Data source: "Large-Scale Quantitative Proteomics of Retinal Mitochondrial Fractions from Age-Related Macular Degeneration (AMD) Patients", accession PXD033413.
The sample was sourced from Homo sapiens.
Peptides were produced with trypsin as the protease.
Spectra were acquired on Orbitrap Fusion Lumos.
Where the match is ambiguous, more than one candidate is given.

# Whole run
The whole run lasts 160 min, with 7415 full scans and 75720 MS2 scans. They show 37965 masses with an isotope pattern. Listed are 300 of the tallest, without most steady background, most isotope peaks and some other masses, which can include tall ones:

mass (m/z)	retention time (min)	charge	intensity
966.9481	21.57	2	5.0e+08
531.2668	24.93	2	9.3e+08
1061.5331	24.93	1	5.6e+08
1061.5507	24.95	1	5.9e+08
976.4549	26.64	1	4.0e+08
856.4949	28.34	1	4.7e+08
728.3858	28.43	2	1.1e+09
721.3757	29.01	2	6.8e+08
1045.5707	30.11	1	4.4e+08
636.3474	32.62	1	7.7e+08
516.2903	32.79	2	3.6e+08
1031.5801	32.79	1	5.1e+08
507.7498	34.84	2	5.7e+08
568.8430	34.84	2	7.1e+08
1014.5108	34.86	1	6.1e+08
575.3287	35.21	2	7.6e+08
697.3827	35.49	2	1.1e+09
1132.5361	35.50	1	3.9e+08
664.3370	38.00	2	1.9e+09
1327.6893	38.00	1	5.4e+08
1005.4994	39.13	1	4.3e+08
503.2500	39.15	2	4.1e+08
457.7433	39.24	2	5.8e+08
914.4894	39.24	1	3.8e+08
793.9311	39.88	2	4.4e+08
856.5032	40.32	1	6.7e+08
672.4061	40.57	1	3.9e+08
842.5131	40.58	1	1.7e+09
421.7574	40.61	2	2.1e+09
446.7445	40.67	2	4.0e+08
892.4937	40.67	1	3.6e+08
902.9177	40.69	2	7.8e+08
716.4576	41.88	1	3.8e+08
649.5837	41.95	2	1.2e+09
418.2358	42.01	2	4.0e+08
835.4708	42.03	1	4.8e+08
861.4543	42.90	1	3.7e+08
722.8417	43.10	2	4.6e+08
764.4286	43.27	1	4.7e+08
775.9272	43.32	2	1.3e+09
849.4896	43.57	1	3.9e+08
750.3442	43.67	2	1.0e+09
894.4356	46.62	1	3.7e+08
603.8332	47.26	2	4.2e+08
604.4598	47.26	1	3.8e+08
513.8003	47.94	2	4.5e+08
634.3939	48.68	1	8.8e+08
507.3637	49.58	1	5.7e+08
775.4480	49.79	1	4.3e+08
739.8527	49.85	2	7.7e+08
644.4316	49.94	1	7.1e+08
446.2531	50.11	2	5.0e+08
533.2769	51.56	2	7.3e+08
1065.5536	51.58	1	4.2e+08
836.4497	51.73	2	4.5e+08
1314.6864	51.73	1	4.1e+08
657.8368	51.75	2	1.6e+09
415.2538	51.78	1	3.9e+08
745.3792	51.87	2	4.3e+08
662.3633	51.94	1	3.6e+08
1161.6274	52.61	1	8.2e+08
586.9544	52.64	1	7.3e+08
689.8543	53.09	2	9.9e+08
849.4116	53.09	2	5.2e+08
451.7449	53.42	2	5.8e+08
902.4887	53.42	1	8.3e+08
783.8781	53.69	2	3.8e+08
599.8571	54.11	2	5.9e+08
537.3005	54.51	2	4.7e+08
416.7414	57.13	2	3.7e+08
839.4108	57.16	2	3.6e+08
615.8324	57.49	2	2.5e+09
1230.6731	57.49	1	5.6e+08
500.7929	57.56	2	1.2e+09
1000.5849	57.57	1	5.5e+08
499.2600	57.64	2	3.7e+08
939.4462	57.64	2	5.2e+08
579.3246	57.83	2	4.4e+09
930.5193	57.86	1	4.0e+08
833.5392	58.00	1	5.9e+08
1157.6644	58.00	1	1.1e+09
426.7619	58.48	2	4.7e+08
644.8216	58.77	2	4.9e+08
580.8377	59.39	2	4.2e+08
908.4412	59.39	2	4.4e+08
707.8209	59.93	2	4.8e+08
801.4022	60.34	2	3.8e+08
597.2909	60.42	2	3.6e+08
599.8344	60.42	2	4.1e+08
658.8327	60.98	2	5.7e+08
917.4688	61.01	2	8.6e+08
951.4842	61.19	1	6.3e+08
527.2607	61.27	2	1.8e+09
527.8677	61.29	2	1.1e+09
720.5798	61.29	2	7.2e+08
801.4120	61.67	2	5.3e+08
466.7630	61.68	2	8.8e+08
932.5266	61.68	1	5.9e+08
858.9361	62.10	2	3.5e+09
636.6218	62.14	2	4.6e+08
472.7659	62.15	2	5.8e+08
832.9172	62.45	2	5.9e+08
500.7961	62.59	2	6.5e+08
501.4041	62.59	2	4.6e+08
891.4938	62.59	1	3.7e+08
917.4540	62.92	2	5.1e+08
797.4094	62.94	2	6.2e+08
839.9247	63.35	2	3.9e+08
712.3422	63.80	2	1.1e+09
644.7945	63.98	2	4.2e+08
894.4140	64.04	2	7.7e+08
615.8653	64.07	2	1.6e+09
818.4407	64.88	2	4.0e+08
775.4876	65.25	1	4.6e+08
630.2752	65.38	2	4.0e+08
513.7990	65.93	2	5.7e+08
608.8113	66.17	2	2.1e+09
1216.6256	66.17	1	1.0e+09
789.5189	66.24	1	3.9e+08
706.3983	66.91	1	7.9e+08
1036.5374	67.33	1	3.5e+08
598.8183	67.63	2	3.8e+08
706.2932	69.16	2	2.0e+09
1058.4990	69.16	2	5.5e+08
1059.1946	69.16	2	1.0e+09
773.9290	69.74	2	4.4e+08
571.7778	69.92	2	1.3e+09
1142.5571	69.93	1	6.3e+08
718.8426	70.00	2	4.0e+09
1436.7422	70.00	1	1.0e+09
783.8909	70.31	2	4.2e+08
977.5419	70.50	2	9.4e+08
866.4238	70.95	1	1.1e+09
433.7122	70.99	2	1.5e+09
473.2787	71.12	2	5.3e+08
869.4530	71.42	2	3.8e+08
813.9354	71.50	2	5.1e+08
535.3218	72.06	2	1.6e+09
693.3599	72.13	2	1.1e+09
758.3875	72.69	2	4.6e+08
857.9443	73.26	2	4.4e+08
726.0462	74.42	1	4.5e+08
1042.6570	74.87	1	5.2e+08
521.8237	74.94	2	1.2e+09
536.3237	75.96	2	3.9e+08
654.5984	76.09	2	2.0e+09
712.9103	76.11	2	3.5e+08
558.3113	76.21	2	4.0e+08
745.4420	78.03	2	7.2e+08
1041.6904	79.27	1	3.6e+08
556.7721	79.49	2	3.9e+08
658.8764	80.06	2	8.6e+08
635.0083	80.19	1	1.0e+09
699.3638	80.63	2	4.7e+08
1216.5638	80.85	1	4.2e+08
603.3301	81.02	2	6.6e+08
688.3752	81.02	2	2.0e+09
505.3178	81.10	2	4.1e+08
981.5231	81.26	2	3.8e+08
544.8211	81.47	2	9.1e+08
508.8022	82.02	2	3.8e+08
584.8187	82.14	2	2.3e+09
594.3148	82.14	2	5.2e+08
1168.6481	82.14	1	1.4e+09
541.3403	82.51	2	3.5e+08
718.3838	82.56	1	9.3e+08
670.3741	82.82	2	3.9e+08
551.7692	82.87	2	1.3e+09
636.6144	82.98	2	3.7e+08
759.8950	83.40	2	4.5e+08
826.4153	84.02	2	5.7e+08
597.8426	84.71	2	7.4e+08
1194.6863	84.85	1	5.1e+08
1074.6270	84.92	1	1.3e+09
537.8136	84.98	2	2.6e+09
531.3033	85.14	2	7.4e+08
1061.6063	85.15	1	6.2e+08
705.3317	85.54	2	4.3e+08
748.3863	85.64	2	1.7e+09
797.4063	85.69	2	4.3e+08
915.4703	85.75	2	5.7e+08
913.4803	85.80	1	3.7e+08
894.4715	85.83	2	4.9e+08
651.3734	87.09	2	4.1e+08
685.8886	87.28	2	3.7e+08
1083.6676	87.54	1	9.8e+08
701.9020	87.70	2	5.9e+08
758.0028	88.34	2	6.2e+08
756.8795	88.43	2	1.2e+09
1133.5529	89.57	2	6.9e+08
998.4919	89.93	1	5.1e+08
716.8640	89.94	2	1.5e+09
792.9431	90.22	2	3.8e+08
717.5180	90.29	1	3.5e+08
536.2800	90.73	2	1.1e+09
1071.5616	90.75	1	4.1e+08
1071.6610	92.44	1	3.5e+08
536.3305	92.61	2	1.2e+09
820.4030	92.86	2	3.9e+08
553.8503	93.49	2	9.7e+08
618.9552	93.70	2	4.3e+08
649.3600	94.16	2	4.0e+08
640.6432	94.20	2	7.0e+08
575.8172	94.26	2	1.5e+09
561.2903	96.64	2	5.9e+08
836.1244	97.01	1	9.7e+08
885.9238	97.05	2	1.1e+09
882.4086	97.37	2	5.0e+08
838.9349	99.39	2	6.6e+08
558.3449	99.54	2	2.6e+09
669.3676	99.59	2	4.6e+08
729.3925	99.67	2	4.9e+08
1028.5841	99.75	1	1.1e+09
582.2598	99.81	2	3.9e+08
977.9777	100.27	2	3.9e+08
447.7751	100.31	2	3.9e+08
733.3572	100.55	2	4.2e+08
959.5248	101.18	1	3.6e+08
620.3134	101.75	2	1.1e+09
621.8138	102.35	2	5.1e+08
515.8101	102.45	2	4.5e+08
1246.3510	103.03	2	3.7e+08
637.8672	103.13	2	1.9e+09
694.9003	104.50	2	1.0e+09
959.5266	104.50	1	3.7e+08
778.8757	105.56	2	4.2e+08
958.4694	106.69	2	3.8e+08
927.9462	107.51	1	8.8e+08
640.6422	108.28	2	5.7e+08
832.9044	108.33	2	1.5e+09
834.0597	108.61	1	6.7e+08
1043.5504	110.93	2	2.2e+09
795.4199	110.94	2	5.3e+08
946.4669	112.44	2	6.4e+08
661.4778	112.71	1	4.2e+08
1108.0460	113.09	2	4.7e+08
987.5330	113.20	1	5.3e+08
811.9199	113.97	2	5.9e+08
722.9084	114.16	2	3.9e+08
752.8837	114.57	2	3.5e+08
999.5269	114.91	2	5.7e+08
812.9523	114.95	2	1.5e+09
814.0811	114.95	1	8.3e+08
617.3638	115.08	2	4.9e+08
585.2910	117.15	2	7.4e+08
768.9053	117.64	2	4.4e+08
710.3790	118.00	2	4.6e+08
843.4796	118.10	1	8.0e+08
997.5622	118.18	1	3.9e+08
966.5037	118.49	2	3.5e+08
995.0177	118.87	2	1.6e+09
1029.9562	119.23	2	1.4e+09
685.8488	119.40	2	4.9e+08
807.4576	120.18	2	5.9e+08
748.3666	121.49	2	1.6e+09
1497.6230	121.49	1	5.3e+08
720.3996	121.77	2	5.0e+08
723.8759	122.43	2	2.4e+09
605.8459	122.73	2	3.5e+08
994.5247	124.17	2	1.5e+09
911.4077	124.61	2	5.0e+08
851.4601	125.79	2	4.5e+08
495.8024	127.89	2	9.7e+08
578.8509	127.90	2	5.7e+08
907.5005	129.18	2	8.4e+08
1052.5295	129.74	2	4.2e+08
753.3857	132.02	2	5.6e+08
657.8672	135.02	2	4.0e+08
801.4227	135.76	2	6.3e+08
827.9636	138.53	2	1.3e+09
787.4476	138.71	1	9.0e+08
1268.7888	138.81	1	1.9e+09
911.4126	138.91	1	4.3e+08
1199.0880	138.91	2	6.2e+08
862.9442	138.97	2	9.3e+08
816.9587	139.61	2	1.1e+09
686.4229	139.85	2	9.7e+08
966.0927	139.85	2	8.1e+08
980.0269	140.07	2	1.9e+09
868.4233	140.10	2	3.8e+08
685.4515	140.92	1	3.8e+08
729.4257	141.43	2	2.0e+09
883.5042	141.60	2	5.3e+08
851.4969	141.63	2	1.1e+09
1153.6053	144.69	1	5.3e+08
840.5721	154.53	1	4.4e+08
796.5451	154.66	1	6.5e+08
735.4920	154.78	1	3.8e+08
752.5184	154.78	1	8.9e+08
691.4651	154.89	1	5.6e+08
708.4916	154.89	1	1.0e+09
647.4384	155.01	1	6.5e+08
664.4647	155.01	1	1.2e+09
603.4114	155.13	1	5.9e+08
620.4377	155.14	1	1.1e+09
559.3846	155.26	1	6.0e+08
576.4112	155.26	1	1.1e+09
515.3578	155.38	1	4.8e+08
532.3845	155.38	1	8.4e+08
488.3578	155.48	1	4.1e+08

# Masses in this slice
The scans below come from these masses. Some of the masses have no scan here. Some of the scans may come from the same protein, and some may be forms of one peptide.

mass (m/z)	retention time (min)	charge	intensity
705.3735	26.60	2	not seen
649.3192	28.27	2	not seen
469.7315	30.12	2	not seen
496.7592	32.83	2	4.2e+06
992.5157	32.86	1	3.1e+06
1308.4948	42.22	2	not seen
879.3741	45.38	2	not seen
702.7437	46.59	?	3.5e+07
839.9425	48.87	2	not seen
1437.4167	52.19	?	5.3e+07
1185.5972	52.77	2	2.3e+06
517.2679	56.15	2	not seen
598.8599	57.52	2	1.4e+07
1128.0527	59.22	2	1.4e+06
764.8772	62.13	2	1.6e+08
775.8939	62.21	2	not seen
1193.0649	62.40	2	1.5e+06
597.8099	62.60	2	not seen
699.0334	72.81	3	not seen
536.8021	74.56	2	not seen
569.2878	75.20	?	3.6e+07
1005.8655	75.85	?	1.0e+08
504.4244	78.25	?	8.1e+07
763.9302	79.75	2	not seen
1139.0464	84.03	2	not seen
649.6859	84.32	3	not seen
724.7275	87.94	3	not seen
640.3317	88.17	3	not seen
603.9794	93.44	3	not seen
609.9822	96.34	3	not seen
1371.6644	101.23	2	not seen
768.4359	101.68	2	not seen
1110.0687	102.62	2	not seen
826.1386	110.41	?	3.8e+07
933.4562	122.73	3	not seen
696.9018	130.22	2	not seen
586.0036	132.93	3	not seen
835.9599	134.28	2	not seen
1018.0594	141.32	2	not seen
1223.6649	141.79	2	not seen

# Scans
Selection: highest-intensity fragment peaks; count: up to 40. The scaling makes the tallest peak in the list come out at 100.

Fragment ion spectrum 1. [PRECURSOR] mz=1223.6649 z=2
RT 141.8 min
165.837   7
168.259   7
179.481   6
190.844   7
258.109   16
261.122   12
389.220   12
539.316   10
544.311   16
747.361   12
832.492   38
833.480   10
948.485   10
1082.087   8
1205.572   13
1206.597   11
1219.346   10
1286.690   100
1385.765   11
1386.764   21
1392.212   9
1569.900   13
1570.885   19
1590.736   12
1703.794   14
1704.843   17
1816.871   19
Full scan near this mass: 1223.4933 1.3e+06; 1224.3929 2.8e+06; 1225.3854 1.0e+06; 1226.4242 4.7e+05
Sequence: FIQEPYVALVPEDIPAGSIIFK 0.90
Identified fragments: y8 at 832.492; y12 at 1286.690; y13 at 1385.765; y15 at 1569.900; b3 at 389.220; b8 at 948.485; int QE at 258.109; int PY at 261.122; int PAGSII at 539.316; int PYVAL at 544.311

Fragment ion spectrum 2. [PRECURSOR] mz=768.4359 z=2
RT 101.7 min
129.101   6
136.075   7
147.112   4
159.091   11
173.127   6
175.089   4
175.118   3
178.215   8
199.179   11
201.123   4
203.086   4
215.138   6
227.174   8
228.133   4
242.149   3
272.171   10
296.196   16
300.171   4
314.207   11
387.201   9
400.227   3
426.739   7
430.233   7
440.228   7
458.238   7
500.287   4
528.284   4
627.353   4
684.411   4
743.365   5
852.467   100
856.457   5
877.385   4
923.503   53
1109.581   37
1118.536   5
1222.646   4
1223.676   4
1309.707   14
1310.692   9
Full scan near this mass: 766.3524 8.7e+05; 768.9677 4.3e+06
Sequence: LLSLWAPQVQQPR 0.99
Identified fragments: y1 at 175.118; y2 at 272.171; y3 at 400.227; y4 at 528.284; y5 at 627.353; y7 at 852.467; y7++ at 426.739; y8 at 923.503; y9 at 1109.581; y10 at 1222.646; y11 at 1309.707; b2 at 227.174; b3 at 314.207; b6 at 684.411; b3-H2O at 296.196; a2 at 199.179; int LS-CO at 173.127; int LS at 201.123; int QV at 228.133; int LW at 300.171; int SLW at 387.201; int SLWA at 458.238; int LSLW at 500.287; imm W at 159.091

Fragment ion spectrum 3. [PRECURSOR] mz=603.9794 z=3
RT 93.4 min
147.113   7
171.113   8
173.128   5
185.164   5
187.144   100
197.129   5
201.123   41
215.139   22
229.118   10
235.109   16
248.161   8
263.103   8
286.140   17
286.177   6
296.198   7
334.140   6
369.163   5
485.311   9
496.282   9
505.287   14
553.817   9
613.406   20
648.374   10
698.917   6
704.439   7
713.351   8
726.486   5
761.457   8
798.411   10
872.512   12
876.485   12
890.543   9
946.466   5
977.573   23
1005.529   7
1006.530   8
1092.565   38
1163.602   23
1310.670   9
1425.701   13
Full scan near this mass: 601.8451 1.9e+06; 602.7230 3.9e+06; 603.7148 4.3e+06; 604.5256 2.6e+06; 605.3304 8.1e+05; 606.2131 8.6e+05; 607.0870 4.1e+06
Sequence: TIAVDFASEDIYD[Dehydrated]KIK 0.85
Identified fragments: y1 at 147.113; y4 at 485.311; y5 at 648.374; y6 at 761.457; y7 at 876.485; y8 at 1005.529; y9 at 1092.565; y10 at 1163.602; y11 at 1310.670; y12 at 1425.701; y12++ at 713.351; y14++ at 798.411; b2 at 215.139; b3 at 286.177; b2-H2O at 197.129; a2 at 187.144; int AV at 171.113; int DI-CO at 201.123; int DI at 229.118; int DF-CO at 235.109; int DF at 263.103; int AVD at 286.140; int DFA at 334.140; y8 M+1 at 1006.530

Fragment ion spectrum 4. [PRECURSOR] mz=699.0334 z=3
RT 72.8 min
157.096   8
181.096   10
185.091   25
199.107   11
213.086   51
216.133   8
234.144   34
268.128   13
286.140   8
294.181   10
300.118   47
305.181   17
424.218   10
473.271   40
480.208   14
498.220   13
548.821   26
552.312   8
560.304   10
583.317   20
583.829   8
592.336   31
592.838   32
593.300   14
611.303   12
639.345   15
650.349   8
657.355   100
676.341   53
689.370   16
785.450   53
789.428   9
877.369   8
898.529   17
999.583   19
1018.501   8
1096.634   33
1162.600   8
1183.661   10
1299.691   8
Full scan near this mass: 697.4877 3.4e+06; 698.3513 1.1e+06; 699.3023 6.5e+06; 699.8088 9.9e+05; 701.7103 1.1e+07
Sequence: MKDIDIGKEYIIPSPGYR 0.60
Identified fragments: y6 at 676.341; y7 at 789.428

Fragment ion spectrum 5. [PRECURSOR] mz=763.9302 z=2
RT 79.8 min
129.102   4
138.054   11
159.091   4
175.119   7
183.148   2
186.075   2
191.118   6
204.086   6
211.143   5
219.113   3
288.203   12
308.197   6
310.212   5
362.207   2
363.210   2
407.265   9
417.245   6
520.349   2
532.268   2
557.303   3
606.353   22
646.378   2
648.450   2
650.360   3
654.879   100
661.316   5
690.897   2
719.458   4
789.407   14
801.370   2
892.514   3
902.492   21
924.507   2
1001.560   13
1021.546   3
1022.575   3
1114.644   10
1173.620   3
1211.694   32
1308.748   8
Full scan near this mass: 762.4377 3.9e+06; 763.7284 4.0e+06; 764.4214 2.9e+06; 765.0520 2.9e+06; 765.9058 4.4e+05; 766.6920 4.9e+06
Sequence: FAPPLVIKEDELR 0.99
Identified fragments: y1 at 175.119; y2 at 288.203; y3 at 417.245; y4 at 532.268; y5 at 661.316; y6 at 789.407; y7 at 902.492; y8 at 1001.560; y9 at 1114.644; y10 at 1211.694; y10++ at 606.353; y11 at 1308.748; y11++ at 654.879; b2 at 219.113; a2 at 191.118; int PL-CO at 183.148; int PL at 211.143; int PPL at 308.197; int PLV at 310.212; int PPLV at 407.265; int PPLVI at 520.349

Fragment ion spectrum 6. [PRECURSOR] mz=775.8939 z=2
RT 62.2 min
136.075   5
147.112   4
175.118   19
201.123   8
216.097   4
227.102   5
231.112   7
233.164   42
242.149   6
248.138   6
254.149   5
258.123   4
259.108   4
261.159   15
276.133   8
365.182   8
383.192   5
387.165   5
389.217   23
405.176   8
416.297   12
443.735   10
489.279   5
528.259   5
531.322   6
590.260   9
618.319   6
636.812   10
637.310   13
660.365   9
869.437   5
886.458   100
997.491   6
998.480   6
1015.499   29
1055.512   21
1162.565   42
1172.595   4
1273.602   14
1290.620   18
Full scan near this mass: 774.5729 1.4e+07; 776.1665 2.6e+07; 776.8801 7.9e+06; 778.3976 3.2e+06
Sequence: FIQFEPEEDIKR 0.99
Identified fragments: y1 at 175.118; y3 at 416.297; y4 at 531.322; y5 at 660.365; y7 at 886.458; y7++ at 443.735; y8 at 1015.499; y9 at 1162.565; y10 at 1290.620; b2 at 261.159; b3 at 389.217; y7-NH3 at 869.437; y8-H2O at 997.491; y8-NH3 at 998.480; y10-NH3 at 1273.602; y10-H2O++ at 636.812; y10-NH3++ at 637.310; a2 at 233.164; int EP at 227.102; int IQ at 242.149; int QF-CO at 248.138; int QF at 276.133; int QFE-H2O at 387.165; int QFE at 405.176

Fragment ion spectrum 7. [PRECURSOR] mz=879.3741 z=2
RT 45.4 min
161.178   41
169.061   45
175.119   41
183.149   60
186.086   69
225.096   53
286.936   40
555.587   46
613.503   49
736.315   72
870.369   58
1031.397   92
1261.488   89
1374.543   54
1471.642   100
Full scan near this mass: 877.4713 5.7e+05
Sequence: GQTPLTEGSEDLDGHSD 0.90
Identified fragments: y10 at 1031.397; y12 at 1261.488; y13 at 1374.543; y14 at 1471.642; y14++ at 736.315; b2 at 186.086; b2-NH3 at 169.061; parent-H2O++ at 870.369

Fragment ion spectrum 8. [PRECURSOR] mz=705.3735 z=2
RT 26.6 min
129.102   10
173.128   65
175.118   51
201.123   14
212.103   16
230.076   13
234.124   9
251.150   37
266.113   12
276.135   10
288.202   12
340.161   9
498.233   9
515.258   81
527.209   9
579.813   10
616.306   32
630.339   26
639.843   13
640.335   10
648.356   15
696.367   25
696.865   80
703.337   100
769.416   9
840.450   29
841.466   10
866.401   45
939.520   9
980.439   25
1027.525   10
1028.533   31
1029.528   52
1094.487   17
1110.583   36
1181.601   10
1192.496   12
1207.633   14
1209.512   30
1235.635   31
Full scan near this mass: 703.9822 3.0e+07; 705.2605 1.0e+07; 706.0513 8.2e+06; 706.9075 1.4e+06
Sequence: NPAGNVARPMVQR 0.90
Identified fragments: y1 at 175.118; y5 at 630.339; y12++ at 648.356; b2 at 212.103; b4 at 340.161; b12 at 1235.635; y6-NH3 at 769.416; y7-NH3 at 840.450; y8-NH3 at 939.520; y10-NH3 at 1110.583; y11-NH3 at 1181.601; y12-NH3++ at 639.843; b3-NH3 at 266.113; a12 at 1207.633; parent-H2O++ at 696.367; parent-NH3++ at 696.865
Apparently also in the isolation window: SLDNNYSTPNER [z=2] - b2 at 201.123; y4 at 515.258; y5 at 616.306; y6 at 703.337; y7 at 866.401; y8 at 980.439; y9 at 1094.487; y10 at 1209.512

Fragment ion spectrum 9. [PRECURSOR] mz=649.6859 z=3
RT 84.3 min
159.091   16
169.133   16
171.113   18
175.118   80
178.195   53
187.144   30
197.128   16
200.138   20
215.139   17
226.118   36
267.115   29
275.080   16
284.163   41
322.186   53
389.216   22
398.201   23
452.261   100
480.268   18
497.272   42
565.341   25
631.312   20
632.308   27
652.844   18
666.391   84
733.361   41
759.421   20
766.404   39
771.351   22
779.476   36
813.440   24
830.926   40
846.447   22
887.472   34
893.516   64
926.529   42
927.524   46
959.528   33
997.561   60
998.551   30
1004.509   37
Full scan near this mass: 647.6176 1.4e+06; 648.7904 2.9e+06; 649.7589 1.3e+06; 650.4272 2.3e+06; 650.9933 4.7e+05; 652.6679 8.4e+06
Sequence: GLPQTAVC[Carbamidomethyl]NLNITLPAHK 0.90
Identified fragments: y4 at 452.261; y5 at 565.341; y6 at 666.391; y7 at 779.476; y8 at 893.516; b2 at 171.113; b5 at 497.272; int PQTA at 398.201

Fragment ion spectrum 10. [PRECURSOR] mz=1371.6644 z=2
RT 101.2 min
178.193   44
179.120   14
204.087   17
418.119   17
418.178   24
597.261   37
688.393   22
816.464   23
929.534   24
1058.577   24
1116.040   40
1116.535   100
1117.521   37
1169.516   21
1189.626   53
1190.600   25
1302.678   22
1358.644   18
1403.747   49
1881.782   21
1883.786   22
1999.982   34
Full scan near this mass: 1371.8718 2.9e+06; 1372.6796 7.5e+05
Sequence: LEQEENPGNDNVTIMELQTQLAQK 0.90
Identified fragments: y6 at 688.393; y8 at 929.534; y9 at 1058.577; y10 at 1189.626; y12 at 1403.747; y18 at 1999.982; int PGNDNV at 597.261

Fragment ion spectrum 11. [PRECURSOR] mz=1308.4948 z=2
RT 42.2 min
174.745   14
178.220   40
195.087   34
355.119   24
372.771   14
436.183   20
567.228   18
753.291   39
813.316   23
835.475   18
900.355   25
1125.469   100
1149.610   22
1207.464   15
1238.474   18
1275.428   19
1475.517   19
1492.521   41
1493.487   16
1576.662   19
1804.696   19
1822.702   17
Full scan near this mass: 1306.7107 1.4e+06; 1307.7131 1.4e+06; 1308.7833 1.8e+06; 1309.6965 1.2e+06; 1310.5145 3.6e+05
Sequence: GHC[Carbamidomethyl]LC[Carbamidomethyl]GQC[Carbamidomethyl]QC[Carbamidomethyl]TEPGAFGEMC[Carbamidomethyl]EK 0.90
Identified fragments: y3 at 436.183; y4 at 567.228; y6 at 753.291; y7 at 900.355; y10 at 1125.469; b2 at 195.087; b3 at 355.119; b7 at 813.316

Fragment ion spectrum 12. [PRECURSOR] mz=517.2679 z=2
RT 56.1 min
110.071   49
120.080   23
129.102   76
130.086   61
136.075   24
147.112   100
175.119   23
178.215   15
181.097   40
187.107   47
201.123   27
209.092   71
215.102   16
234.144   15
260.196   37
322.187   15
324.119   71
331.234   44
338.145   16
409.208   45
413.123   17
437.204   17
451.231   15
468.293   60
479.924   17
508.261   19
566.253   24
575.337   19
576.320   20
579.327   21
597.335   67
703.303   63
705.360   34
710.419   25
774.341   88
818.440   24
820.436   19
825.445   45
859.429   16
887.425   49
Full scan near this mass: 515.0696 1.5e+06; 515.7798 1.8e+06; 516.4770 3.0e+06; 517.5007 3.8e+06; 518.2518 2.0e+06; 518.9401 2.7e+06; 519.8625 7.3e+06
Sequence: [Gln->pyro-Glu]-QPDLEHALK 0.99
Identified fragments: y1 at 147.112; y2 at 260.196; y3 at 331.234; y4 at 468.293; y5 at 597.335; y6 at 710.419; y7 at 825.445; b2 at 209.092; b3 at 324.119; b4 at 437.204; b6 at 703.303; b7 at 774.341; b8 at 887.425; y1-H2O at 129.102; y1-NH3 at 130.086; y5-H2O at 579.327; a2 at 181.097; a4 at 409.208; a8 at 859.429; parent-H2O++ at 508.261; int HAL at 322.187; int EHA at 338.145; int LEHA at 451.231; imm H at 110.071

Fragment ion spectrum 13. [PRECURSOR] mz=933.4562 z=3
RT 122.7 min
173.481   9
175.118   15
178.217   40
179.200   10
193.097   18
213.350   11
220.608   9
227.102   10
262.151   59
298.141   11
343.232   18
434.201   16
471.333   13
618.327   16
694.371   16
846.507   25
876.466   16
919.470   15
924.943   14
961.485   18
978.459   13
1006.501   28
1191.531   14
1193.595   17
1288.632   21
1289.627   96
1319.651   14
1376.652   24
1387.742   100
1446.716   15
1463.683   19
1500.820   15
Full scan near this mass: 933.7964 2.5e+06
Sequence: GYQGLTNC[Carbamidomethyl]MMAALPEDTVVFEKPVK 0.90
Identified fragments: y3 at 343.232; y4 at 471.333; y7 at 846.507; y12 at 1387.742; y12++ at 694.371; y13 at 1500.820; y23++ at 1289.627; a2 at 193.097; int PE at 227.102

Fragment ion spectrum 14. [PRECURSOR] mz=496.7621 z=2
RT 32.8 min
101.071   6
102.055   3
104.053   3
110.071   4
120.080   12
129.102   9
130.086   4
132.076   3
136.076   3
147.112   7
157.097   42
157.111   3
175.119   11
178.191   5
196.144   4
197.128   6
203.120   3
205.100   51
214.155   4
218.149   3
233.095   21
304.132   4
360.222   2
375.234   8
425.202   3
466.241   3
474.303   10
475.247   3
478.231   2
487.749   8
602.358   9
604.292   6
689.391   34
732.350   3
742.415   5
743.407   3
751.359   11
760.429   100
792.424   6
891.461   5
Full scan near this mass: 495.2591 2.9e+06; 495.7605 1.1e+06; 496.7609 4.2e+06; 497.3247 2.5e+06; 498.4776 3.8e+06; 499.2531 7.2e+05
Sequence: TMASQVSIR 0.99
Identified fragments: y1 at 175.119; y3 at 375.234; y4 at 474.303; y5 at 602.358; y6 at 689.391; y7 at 760.429; y8 at 891.461; b2 at 233.095; b3 at 304.132; y7-H2O at 742.415; y7-NH3 at 743.407; a2 at 205.100; imm Q at 101.071; imm M at 104.053

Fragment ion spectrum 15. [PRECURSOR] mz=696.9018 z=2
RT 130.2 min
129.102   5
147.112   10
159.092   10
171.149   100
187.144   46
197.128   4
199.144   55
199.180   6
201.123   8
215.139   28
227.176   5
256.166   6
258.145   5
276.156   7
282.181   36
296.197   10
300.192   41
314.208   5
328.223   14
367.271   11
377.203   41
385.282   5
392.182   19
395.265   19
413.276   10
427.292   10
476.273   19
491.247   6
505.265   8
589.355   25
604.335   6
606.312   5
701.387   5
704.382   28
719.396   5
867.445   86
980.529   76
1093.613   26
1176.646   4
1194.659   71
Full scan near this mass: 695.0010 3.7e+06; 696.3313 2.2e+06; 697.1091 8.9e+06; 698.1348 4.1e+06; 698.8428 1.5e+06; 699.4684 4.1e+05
Sequence: VVTLLYDLVTEK 0.99
Identified fragments: y1 at 147.112; y2 at 276.156; y3 at 377.203; y4 at 476.273; y5 at 589.355; y6 at 704.382; y7 at 867.445; y8 at 980.529; y9 at 1093.613; y10 at 1194.659; b2 at 199.144; b3 at 300.192; b4 at 413.276; y1-H2O at 129.102; y2-H2O at 258.145; y10-H2O at 1176.646; b3-H2O at 282.181; b4-H2O at 395.265; a2 at 171.149; a4 at 385.282; int TL-CO at 187.144; int TL-H2O at 197.128; int LL-CO at 199.180; int VT at 201.123; int TL at 215.139; int LL at 227.176; int VTL-H2O at 296.197; int VTL at 314.208; int TLL at 328.223; int LYD at 392.182; int VTLL at 427.292; int YDLV at 491.247; int LLYD at 505.265

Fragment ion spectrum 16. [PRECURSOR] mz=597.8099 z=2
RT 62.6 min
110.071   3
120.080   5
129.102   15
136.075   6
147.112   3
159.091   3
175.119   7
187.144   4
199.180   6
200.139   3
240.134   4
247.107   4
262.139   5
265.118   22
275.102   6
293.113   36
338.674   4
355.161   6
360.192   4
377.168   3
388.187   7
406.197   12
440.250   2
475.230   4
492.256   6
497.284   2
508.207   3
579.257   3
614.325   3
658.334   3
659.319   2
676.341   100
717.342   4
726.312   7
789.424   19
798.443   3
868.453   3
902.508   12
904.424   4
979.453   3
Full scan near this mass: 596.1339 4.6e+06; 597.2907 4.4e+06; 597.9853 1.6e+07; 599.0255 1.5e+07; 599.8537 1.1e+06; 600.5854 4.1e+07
Sequence: EYIIPSPGYR 0.99
Identified fragments: y1 at 175.119; y4 at 492.256; y6 at 676.341; y6++ at 338.674; y7 at 789.424; y8 at 902.508; b2 at 293.113; b3 at 406.197; y4-NH3 at 475.230; y6-H2O at 658.334; y6-NH3 at 659.319; b2-H2O at 275.102; b3-H2O at 388.187; a2 at 265.118; imm Y at 136.075

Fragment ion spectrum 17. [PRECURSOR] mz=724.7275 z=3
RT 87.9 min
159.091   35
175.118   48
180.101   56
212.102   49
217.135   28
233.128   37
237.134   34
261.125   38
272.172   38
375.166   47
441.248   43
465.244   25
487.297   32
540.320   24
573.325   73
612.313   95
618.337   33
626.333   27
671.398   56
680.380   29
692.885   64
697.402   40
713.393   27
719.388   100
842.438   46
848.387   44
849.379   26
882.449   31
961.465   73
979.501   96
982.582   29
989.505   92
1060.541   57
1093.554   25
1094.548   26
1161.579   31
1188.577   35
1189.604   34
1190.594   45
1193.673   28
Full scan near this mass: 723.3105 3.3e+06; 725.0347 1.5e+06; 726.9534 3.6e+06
Sequence: GLLLHHPTLPNPYTMAVAAR 0.90
Identified fragments: y1 at 175.118; y5 at 487.297; y6 at 618.337; y7 at 719.388; y8 at 882.449; y9 at 979.501; y10 at 1093.554; y11 at 1190.594; b6 at 671.398; b9 at 982.582; b10++ at 540.320; b11 at 1193.673; int NPY at 375.166; y10 M+1 at 1094.548

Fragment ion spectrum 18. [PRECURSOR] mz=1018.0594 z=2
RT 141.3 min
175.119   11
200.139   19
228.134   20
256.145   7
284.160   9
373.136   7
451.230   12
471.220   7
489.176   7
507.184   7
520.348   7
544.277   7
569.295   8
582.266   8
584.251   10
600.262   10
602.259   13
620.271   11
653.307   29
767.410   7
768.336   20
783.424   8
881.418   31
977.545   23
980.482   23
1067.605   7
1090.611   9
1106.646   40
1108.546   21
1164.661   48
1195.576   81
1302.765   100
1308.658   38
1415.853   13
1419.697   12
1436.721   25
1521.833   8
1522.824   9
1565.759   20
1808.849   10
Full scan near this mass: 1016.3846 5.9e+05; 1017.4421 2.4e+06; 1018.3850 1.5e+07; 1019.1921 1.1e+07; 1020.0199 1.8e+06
Sequence: ISSGSGMLPVPLLTIYSATK 0.90
Identified fragments: y5 at 569.295; y7 at 783.424; y10 at 1106.646; y12 at 1302.765; y13 at 1415.853; b7 at 620.271; b6-H2O at 471.220; b7-H2O at 602.259; int PVPLL at 520.348

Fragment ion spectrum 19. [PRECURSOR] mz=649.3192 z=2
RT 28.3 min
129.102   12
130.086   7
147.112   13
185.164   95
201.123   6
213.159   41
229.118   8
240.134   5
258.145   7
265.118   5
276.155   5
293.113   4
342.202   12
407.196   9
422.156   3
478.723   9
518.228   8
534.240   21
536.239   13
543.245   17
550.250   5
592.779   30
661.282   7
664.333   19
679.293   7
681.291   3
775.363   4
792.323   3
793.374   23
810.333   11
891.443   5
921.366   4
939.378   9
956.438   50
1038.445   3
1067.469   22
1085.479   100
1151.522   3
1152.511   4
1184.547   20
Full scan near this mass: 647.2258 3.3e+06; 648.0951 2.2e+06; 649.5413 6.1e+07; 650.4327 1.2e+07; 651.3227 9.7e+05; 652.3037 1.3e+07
Sequence: IVEYEKEMEK 0.99
Identified fragments: y1 at 147.112; y2 at 276.155; y3 at 407.196; y4 at 536.239; y5 at 664.333; y6 at 793.374; y7 at 956.438; y7++ at 478.723; y8 at 1085.479; y8++ at 543.245; y9 at 1184.547; y9++ at 592.779; b2 at 213.159; b3 at 342.202; b7 at 891.443; b9 at 1151.522; y1-H2O at 129.102; y1-NH3 at 130.086; y2-H2O at 258.145; y4-H2O at 518.228; y6-H2O at 775.363; y8-H2O at 1067.469; y8-H2O++ at 534.240; a2 at 185.164; int VE-CO at 201.123; int VE at 229.118; int EY-CO at 265.118; int EY at 293.113; int EYE at 422.156; int EYEK at 550.250

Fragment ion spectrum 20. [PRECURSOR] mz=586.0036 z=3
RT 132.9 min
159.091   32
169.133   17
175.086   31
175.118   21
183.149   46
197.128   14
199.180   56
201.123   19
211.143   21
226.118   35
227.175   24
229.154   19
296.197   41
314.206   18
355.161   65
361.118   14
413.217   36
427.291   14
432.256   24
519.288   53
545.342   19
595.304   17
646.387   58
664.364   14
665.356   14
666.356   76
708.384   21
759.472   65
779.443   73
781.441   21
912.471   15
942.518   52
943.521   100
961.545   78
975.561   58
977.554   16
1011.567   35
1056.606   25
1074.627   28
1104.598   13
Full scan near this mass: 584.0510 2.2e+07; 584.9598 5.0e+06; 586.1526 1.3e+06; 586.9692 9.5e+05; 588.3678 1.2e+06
Sequence: LSIIPQEPVLFSGTVR 0.99
Identified fragments: y1 at 175.118; y4 at 432.256; y5 at 519.288; y6 at 666.356; y7 at 779.443; y9 at 975.561; y10 at 1104.598; y12++ at 665.356; b2 at 201.123; b3 at 314.206; b4 at 427.291; b7 at 781.441; b9 at 977.554; b3-H2O at 296.197; int PQE at 355.161; int PQEPVL at 664.364

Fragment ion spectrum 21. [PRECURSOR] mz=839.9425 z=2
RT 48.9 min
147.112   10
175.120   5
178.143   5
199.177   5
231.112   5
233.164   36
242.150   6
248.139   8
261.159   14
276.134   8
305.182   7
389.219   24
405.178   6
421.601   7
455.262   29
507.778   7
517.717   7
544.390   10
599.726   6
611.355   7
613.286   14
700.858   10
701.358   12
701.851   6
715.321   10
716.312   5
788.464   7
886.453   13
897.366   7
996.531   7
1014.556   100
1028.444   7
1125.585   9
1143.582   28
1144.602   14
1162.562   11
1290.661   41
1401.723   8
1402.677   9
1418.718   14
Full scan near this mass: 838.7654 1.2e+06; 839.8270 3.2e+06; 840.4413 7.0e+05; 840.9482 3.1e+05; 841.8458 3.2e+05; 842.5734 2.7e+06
Compared with scan 6, the neutral mass is about 128.10 Da heavier. The peaks in common include scan 6's b2 and b3. Moved by the same mass, divided by the ion's charge: that scan's y3 to 544.390 (y4 here), y5 to 788.464 (y6 here), y7 to 1014.556 (y8 here), y7++ to 507.778 (y8++ here), y8 to 1143.582 (y9 here).
Sequence: FIQFEPEEDIKRK 0.99
Identified fragments: y1 at 147.112; y4 at 544.390; y6 at 788.464; y8 at 1014.556; y8++ at 507.778; y9 at 1143.582; y10 at 1290.661; y11 at 1418.718; b2 at 261.159; b3 at 389.219; y8-H2O at 996.531; y9-H2O at 1125.585; y11-H2O++ at 700.858; y11-NH3++ at 701.358; a2 at 233.164; int IQ at 242.150; int QF-CO at 248.139; int QF at 276.134

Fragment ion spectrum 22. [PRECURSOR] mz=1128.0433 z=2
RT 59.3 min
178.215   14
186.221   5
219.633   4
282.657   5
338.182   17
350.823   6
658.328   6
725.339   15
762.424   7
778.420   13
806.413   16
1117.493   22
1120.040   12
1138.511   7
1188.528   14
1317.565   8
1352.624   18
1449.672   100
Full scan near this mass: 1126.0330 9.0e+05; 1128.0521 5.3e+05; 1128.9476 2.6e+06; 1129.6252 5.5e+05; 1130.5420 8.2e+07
Sequence: IVDLNNHPPTFYGESGPQNR 0.60
Identified fragments: y6 at 658.328; y12 at 1352.624; y13 at 1449.672; y13++ at 725.339; b7 at 806.413; a7 at 778.420

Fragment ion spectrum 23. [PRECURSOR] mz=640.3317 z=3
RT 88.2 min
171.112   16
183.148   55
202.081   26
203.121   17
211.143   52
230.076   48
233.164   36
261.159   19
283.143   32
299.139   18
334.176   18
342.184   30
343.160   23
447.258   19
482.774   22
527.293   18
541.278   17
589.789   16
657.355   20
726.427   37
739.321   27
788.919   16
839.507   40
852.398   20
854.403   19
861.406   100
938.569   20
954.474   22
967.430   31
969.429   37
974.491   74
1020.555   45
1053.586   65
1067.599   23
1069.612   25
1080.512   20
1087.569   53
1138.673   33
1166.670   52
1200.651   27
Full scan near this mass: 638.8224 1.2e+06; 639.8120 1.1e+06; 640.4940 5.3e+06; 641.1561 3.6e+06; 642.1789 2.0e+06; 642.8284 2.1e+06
Sequence: NDLGVGYLLIGDNDNAKK 0.90
Identified fragments: y8 at 861.406; y9 at 974.491; y10 at 1087.569; y11 at 1200.651; y15++ at 788.919; b2 at 230.076; b3 at 343.160; a2 at 202.081; int GYL at 334.176; int GYLL at 447.258

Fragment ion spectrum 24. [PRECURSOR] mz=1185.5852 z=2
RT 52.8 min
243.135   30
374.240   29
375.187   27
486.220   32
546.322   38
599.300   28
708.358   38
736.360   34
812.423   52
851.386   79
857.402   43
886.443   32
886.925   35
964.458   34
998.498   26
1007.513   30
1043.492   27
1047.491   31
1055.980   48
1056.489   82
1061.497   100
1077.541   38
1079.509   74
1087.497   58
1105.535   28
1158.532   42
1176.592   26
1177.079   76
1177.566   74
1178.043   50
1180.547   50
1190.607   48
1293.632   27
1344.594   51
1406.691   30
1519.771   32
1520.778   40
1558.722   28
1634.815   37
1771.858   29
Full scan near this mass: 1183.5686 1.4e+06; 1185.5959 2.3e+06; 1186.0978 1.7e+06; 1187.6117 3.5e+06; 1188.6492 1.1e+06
Sequence: LEDQLHDLTDLHQHETANLK 0.99
Identified fragments: y3 at 374.240; y5 at 546.322; y7 at 812.423; y9 at 1077.541; y10 at 1190.607; y12 at 1406.691; y13 at 1519.771; y14 at 1634.815; y15 at 1771.858; y15++ at 886.443; b2 at 243.135; b4 at 486.220; b5 at 599.300; b6 at 736.360; b7 at 851.386; b8 at 964.458; b10 at 1180.547; b11 at 1293.632; b13 at 1558.722; b18++ at 1055.980; y17-NH3++ at 998.498; b9-H2O at 1047.491; parent-H2O++ at 1176.592; parent-NH3++ at 1177.079; b18++ M+1 at 1056.489; y13 M+1 at 1520.778

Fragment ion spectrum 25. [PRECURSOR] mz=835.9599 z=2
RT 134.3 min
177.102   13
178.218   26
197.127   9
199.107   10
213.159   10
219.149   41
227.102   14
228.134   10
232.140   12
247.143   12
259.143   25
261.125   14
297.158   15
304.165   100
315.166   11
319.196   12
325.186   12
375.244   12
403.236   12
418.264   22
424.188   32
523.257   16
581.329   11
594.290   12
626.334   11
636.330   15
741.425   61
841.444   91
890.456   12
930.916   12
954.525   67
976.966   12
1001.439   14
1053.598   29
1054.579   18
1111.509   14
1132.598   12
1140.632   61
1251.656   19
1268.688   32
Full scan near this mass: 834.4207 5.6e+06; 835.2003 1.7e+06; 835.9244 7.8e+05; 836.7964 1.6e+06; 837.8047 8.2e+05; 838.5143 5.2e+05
Sequence: GVFVQSVLP[Oxidation]YFVATK 0.45
Identified fragments: y3 at 319.196; y4 at 418.264; y7 at 841.444; y8 at 954.525; y9 at 1053.598; y10 at 1140.632; y11 at 1268.688; b3 at 304.165; b4 at 403.236; y11-NH3 at 1251.656; y11-NH3++ at 626.334; int VL at 213.159; int VF-CO at 219.149; int VQ at 228.134; int VF at 247.143; int VQS-H2O at 297.158; int VQS at 315.166; int P[Oxidation]YF at 424.188; int P[Oxidation]YFV at 523.257; int P[Oxidation]YFVA at 594.290

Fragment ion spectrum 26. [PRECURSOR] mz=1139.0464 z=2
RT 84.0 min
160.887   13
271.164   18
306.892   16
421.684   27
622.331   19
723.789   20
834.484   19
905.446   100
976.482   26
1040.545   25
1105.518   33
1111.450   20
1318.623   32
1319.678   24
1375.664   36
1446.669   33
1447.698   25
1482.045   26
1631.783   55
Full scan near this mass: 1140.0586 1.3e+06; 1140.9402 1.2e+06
Sequence: GLGAAEFGGAAGNVEAPGETFAQR 0.90
Identified fragments: y5 at 622.331; y8 at 905.446; y9 at 976.482; y10 at 1105.518; y12 at 1318.623; y13 at 1375.664; y14 at 1446.669; y17 at 1631.783

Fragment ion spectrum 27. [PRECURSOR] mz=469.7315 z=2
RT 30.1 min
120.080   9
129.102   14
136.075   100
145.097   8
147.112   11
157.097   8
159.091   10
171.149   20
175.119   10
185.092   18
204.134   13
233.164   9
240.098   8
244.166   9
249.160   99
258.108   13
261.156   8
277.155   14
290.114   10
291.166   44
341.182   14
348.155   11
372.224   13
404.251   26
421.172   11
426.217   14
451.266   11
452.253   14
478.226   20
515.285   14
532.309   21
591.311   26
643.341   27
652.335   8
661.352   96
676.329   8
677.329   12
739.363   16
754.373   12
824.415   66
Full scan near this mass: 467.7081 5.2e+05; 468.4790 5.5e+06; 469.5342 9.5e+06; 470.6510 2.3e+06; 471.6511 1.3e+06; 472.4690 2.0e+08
Sequence: PSYLESSR 0.60
Identified fragments: y1 at 175.119; y4 at 478.226; y5 at 591.311; y6 at 754.373; b2 at 185.092; b3 at 348.155; a2 at 157.097; imm Y at 136.075

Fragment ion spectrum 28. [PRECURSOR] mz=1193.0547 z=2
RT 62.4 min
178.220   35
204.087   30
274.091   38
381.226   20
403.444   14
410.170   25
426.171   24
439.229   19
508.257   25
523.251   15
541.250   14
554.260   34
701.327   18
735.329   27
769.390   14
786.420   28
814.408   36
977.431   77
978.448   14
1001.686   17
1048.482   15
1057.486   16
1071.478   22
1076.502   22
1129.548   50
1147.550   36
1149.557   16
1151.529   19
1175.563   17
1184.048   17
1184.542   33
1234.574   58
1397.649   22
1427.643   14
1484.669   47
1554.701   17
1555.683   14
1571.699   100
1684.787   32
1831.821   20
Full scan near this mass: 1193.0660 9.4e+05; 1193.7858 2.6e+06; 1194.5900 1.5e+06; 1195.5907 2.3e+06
Sequence: KYFDFLSSYSAVNQGHC[Carbamidomethyl]HPK 0.99
Identified fragments: y3 at 381.226; y4 at 541.250; y6 at 735.329; y8 at 977.431; y9 at 1076.502; y10 at 1147.550; y11 at 1234.574; y12 at 1397.649; y13 at 1484.669; y14 at 1571.699; y15 at 1684.787; y16 at 1831.821; b3 at 439.229; b4 at 554.260; b5 at 701.327; b6 at 814.408; b9 at 1151.529; b18++ at 1071.478; y14-NH3 at 1554.701; a6 at 786.420; parent-H2O++ at 1184.048; parent-NH3++ at 1184.542; int FDF at 410.170; int FDFL at 523.251

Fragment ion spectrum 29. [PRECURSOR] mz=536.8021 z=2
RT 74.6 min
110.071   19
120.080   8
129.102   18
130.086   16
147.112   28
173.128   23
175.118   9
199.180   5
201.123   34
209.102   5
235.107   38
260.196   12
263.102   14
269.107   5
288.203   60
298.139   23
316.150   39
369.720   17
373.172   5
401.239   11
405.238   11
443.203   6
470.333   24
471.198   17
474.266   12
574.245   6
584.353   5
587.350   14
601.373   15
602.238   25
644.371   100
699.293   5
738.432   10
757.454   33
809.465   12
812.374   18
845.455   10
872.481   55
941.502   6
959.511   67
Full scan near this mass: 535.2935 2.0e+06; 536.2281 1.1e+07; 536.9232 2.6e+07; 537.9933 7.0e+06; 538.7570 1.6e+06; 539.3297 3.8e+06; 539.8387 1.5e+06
Sequence: ISDIGLADLR 0.99
Identified fragments: y1 at 175.118; y2 at 288.203; y4 at 474.266; y5 at 587.350; y6 at 644.371; y7 at 757.454; y8 at 872.481; y9 at 959.511; b2 at 201.123; b3 at 316.150; y9-H2O at 941.502; b3-H2O at 298.139; a2 at 173.128; int SDIG at 373.172
Apparently also in the isolation window: DFAHMPLLK [z=2] - y1 at 147.112; y2 at 260.196; b2 at 263.102; y4 at 470.333; b4 at 471.198; y5 at 601.373; b5 at 602.238; b6 at 699.293; y6 at 738.432; y7 at 809.465; b7 at 812.374

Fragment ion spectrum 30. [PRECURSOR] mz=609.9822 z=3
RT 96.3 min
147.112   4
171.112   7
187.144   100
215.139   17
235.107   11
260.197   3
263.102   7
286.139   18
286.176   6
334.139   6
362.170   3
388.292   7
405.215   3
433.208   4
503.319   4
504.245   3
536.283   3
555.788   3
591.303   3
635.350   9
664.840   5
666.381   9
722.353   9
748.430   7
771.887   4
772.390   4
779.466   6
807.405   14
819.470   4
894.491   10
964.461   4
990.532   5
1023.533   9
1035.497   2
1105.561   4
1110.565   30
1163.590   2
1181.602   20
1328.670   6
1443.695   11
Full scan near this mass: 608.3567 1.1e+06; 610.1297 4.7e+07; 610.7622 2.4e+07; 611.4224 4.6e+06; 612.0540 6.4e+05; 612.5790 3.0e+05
Relative to scan 3, this peptide measures about 18.01 Da heavier. Shared peaks include scan 3's b2, b3 and y1. Shifted by that mass: that scan's y4 to 503.319, y5 to 666.381, y6 to 779.466, y7 to 894.491, y8 to 1023.533.
Sequence: TIAVDFASEDIYDKIK 0.99
Identified fragments: y1 at 147.112; y2 at 260.197; y3 at 388.292; y4 at 503.319; y5 at 666.381; y6 at 779.466; y7 at 894.491; y8 at 1023.533; y9 at 1110.565; y9++ at 555.788; y10 at 1181.602; y10++ at 591.303; y11 at 1328.670; y11++ at 664.840; y12 at 1443.695; y12++ at 722.353; y13++ at 771.887; y14++ at 807.405; b2 at 215.139; b3 at 286.176; y10-H2O at 1163.590; a2 at 187.144; int AV at 171.112; int DF-CO at 235.107; int DF at 263.102; int AVD at 286.139; int DFA at 334.139; int VDF at 362.170; int AVDF at 433.208; y13++ M+1 at 772.390

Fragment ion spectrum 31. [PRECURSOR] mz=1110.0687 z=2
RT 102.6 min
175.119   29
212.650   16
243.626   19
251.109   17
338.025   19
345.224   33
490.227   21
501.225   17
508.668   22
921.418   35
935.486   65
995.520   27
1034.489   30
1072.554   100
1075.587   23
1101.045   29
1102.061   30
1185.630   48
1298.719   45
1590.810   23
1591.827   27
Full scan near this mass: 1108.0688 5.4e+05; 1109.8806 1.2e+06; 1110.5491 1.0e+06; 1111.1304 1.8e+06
Sequence: KEIEEYELLHTLNFDAVR 0.90
Identified fragments: y1 at 175.119; y3 at 345.224; y8 at 935.486; y9 at 1072.554; y10 at 1185.630; y11 at 1298.719; y13 at 1590.810; b7 at 921.418; b8 at 1034.489; parent-H2O++ at 1101.045; int LNFD at 490.227

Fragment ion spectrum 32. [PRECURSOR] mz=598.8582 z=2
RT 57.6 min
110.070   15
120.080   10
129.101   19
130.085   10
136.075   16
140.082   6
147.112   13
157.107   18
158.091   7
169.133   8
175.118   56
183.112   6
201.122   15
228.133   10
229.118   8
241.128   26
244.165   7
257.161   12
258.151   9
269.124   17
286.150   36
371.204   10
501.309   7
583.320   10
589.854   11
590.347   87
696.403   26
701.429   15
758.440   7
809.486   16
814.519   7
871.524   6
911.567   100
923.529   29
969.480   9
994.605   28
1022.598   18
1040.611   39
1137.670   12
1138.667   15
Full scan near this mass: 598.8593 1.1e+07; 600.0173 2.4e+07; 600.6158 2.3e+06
Sequence: REPLSLINVR 0.99
Identified fragments: y1 at 175.118; y4 at 501.309; y6 at 701.429; y7 at 814.519; y8 at 911.567; y9 at 1040.611; b2 at 286.150; b5 at 583.320; b6 at 696.403; b7 at 809.486; b8 at 923.529; b9 at 1022.598; y1-H2O at 157.107; y1-NH3 at 158.091; y2-NH3 at 257.161; y3-NH3 at 371.204; b2-NH3 at 269.124; a9 at 994.605; parent-H2O++ at 589.854; parent-NH3++ at 590.347; int LS-H2O at 183.112; int LS at 201.122; int IN at 228.133

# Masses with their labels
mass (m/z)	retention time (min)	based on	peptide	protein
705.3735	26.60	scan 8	NPAGNVARPMVQR	TYRP1
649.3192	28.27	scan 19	IVEYEKEMEK	ATP5PD
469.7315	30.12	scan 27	PSYLESSR (uncertain)	ANK3, if the peptide is right
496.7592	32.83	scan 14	TMASQVSIR	MRPL45
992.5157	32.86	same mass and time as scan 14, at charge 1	TMASQVSIR	MRPL45
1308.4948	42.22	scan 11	GHC[Carbamidomethyl]LC[Carbamidomethyl]GQC[Carbamidomethyl]QC[Carbamidomethyl]TEPGAFGEMC[Carbamidomethyl]EK	ITGB5
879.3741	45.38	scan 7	GQTPLTEGSEDLDGHSD	RETREG3
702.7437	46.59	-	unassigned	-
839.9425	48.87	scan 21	FIQFEPEEDIKRK	UFSP2
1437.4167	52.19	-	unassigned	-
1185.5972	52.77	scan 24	LEDQLHDLTDLHQHETANLK	TMCC3
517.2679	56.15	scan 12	[Gln->pyro-Glu]-QPDLEHALK	GFM2
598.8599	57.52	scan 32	REPLSLINVR	PGAM5
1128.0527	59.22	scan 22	IVDLNNHPPTFYGESGPQNR (uncertain)	CDHR1, if the peptide is right
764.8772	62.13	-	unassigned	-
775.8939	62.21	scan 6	FIQFEPEEDIKR	UFSP2
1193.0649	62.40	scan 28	KYFDFLSSYSAVNQGHC[Carbamidomethyl]HPK	OAT
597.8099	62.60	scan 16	EYIIPSPGYR	ABCC5
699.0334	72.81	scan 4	MKDIDIGKEYIIPSPGYR (uncertain)	ABCC5, if the peptide is right
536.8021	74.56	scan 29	ISDIGLADLR	ABCC5
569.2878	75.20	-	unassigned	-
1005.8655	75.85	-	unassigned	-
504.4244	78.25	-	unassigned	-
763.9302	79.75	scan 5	FAPPLVIKEDELR	OAT
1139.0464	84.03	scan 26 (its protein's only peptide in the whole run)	GLGAAEFGGAAGNVEAPGETFAQR	POLR2M (rests on one peptide)
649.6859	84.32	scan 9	GLPQTAVC[Carbamidomethyl]NLNITLPAHK	ANK3
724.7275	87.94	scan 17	GLLLHHPTLPNPYTMAVAAR	GBA2
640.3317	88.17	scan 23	NDLGVGYLLIGDNDNAKK	ASPH
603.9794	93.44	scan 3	TIAVDFASEDIYD[Dehydrated]KIK	HSD17B12
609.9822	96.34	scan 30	TIAVDFASEDIYDKIK	HSD17B12
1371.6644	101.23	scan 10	LEQEENPGNDNVTIMELQTQLAQK	GOLGA4
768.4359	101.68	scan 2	LLSLWAPQVQQPR	PAOX
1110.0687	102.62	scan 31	KEIEEYELLHTLNFDAVR	ATP11C
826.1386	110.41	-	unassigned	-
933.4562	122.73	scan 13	GYQGLTNC[Carbamidomethyl]MMAALPEDTVVFEKPVK	PAOX
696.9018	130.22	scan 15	VVTLLYDLVTEK	SIL1
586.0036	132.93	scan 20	LSIIPQEPVLFSGTVR	ABCC5
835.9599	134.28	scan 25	GVFVQSVLP[Oxidation]YFVATK (only a guess)	HSD17B12, if the peptide is right
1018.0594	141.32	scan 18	ISSGSGMLPVPLLTIYSATK	HSD17B12
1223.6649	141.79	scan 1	FIQEPYVALVPEDIPAGSIIFK	CDHR1

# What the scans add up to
- Scans 2 and 13: 2 peptides of Peroxisomal N(1)-acetyl-spermine/spermidine oxidase (PAOX, Q6QHF9). These scans cover residues 224-248 and 496-508 of its 511 residues.
- Scans 3, 18 and 30: 2 peptides of Very-long-chain 3-oxoacyl-CoA reductase (HSD17B12, Q53GQ0). These scans cover residues 104-119 and 187-206 of its 312 residues. Scan 25 may belong here too.
- Scans 5 and 28: 2 peptides of Ornithine aminotransferase, mitochondrial (OAT, P04181). These scans cover residues 77-96 and 414-426 of its 439 residues.
- Scans 6 and 21: 2 peptides of Ufm1-specific protease 2 (UFSP2, Q9NUQ7). These scans cover residues 87-99 of its 469 residues.
- Scans 16, 20 and 29: 3 peptides of ATP-binding cassette sub-family C member 5 (ABCC5, O15440). These scans cover residues 9-18, 1258-1267 and 1270-1285 of its 1437 residues. Scan 4 may belong here too.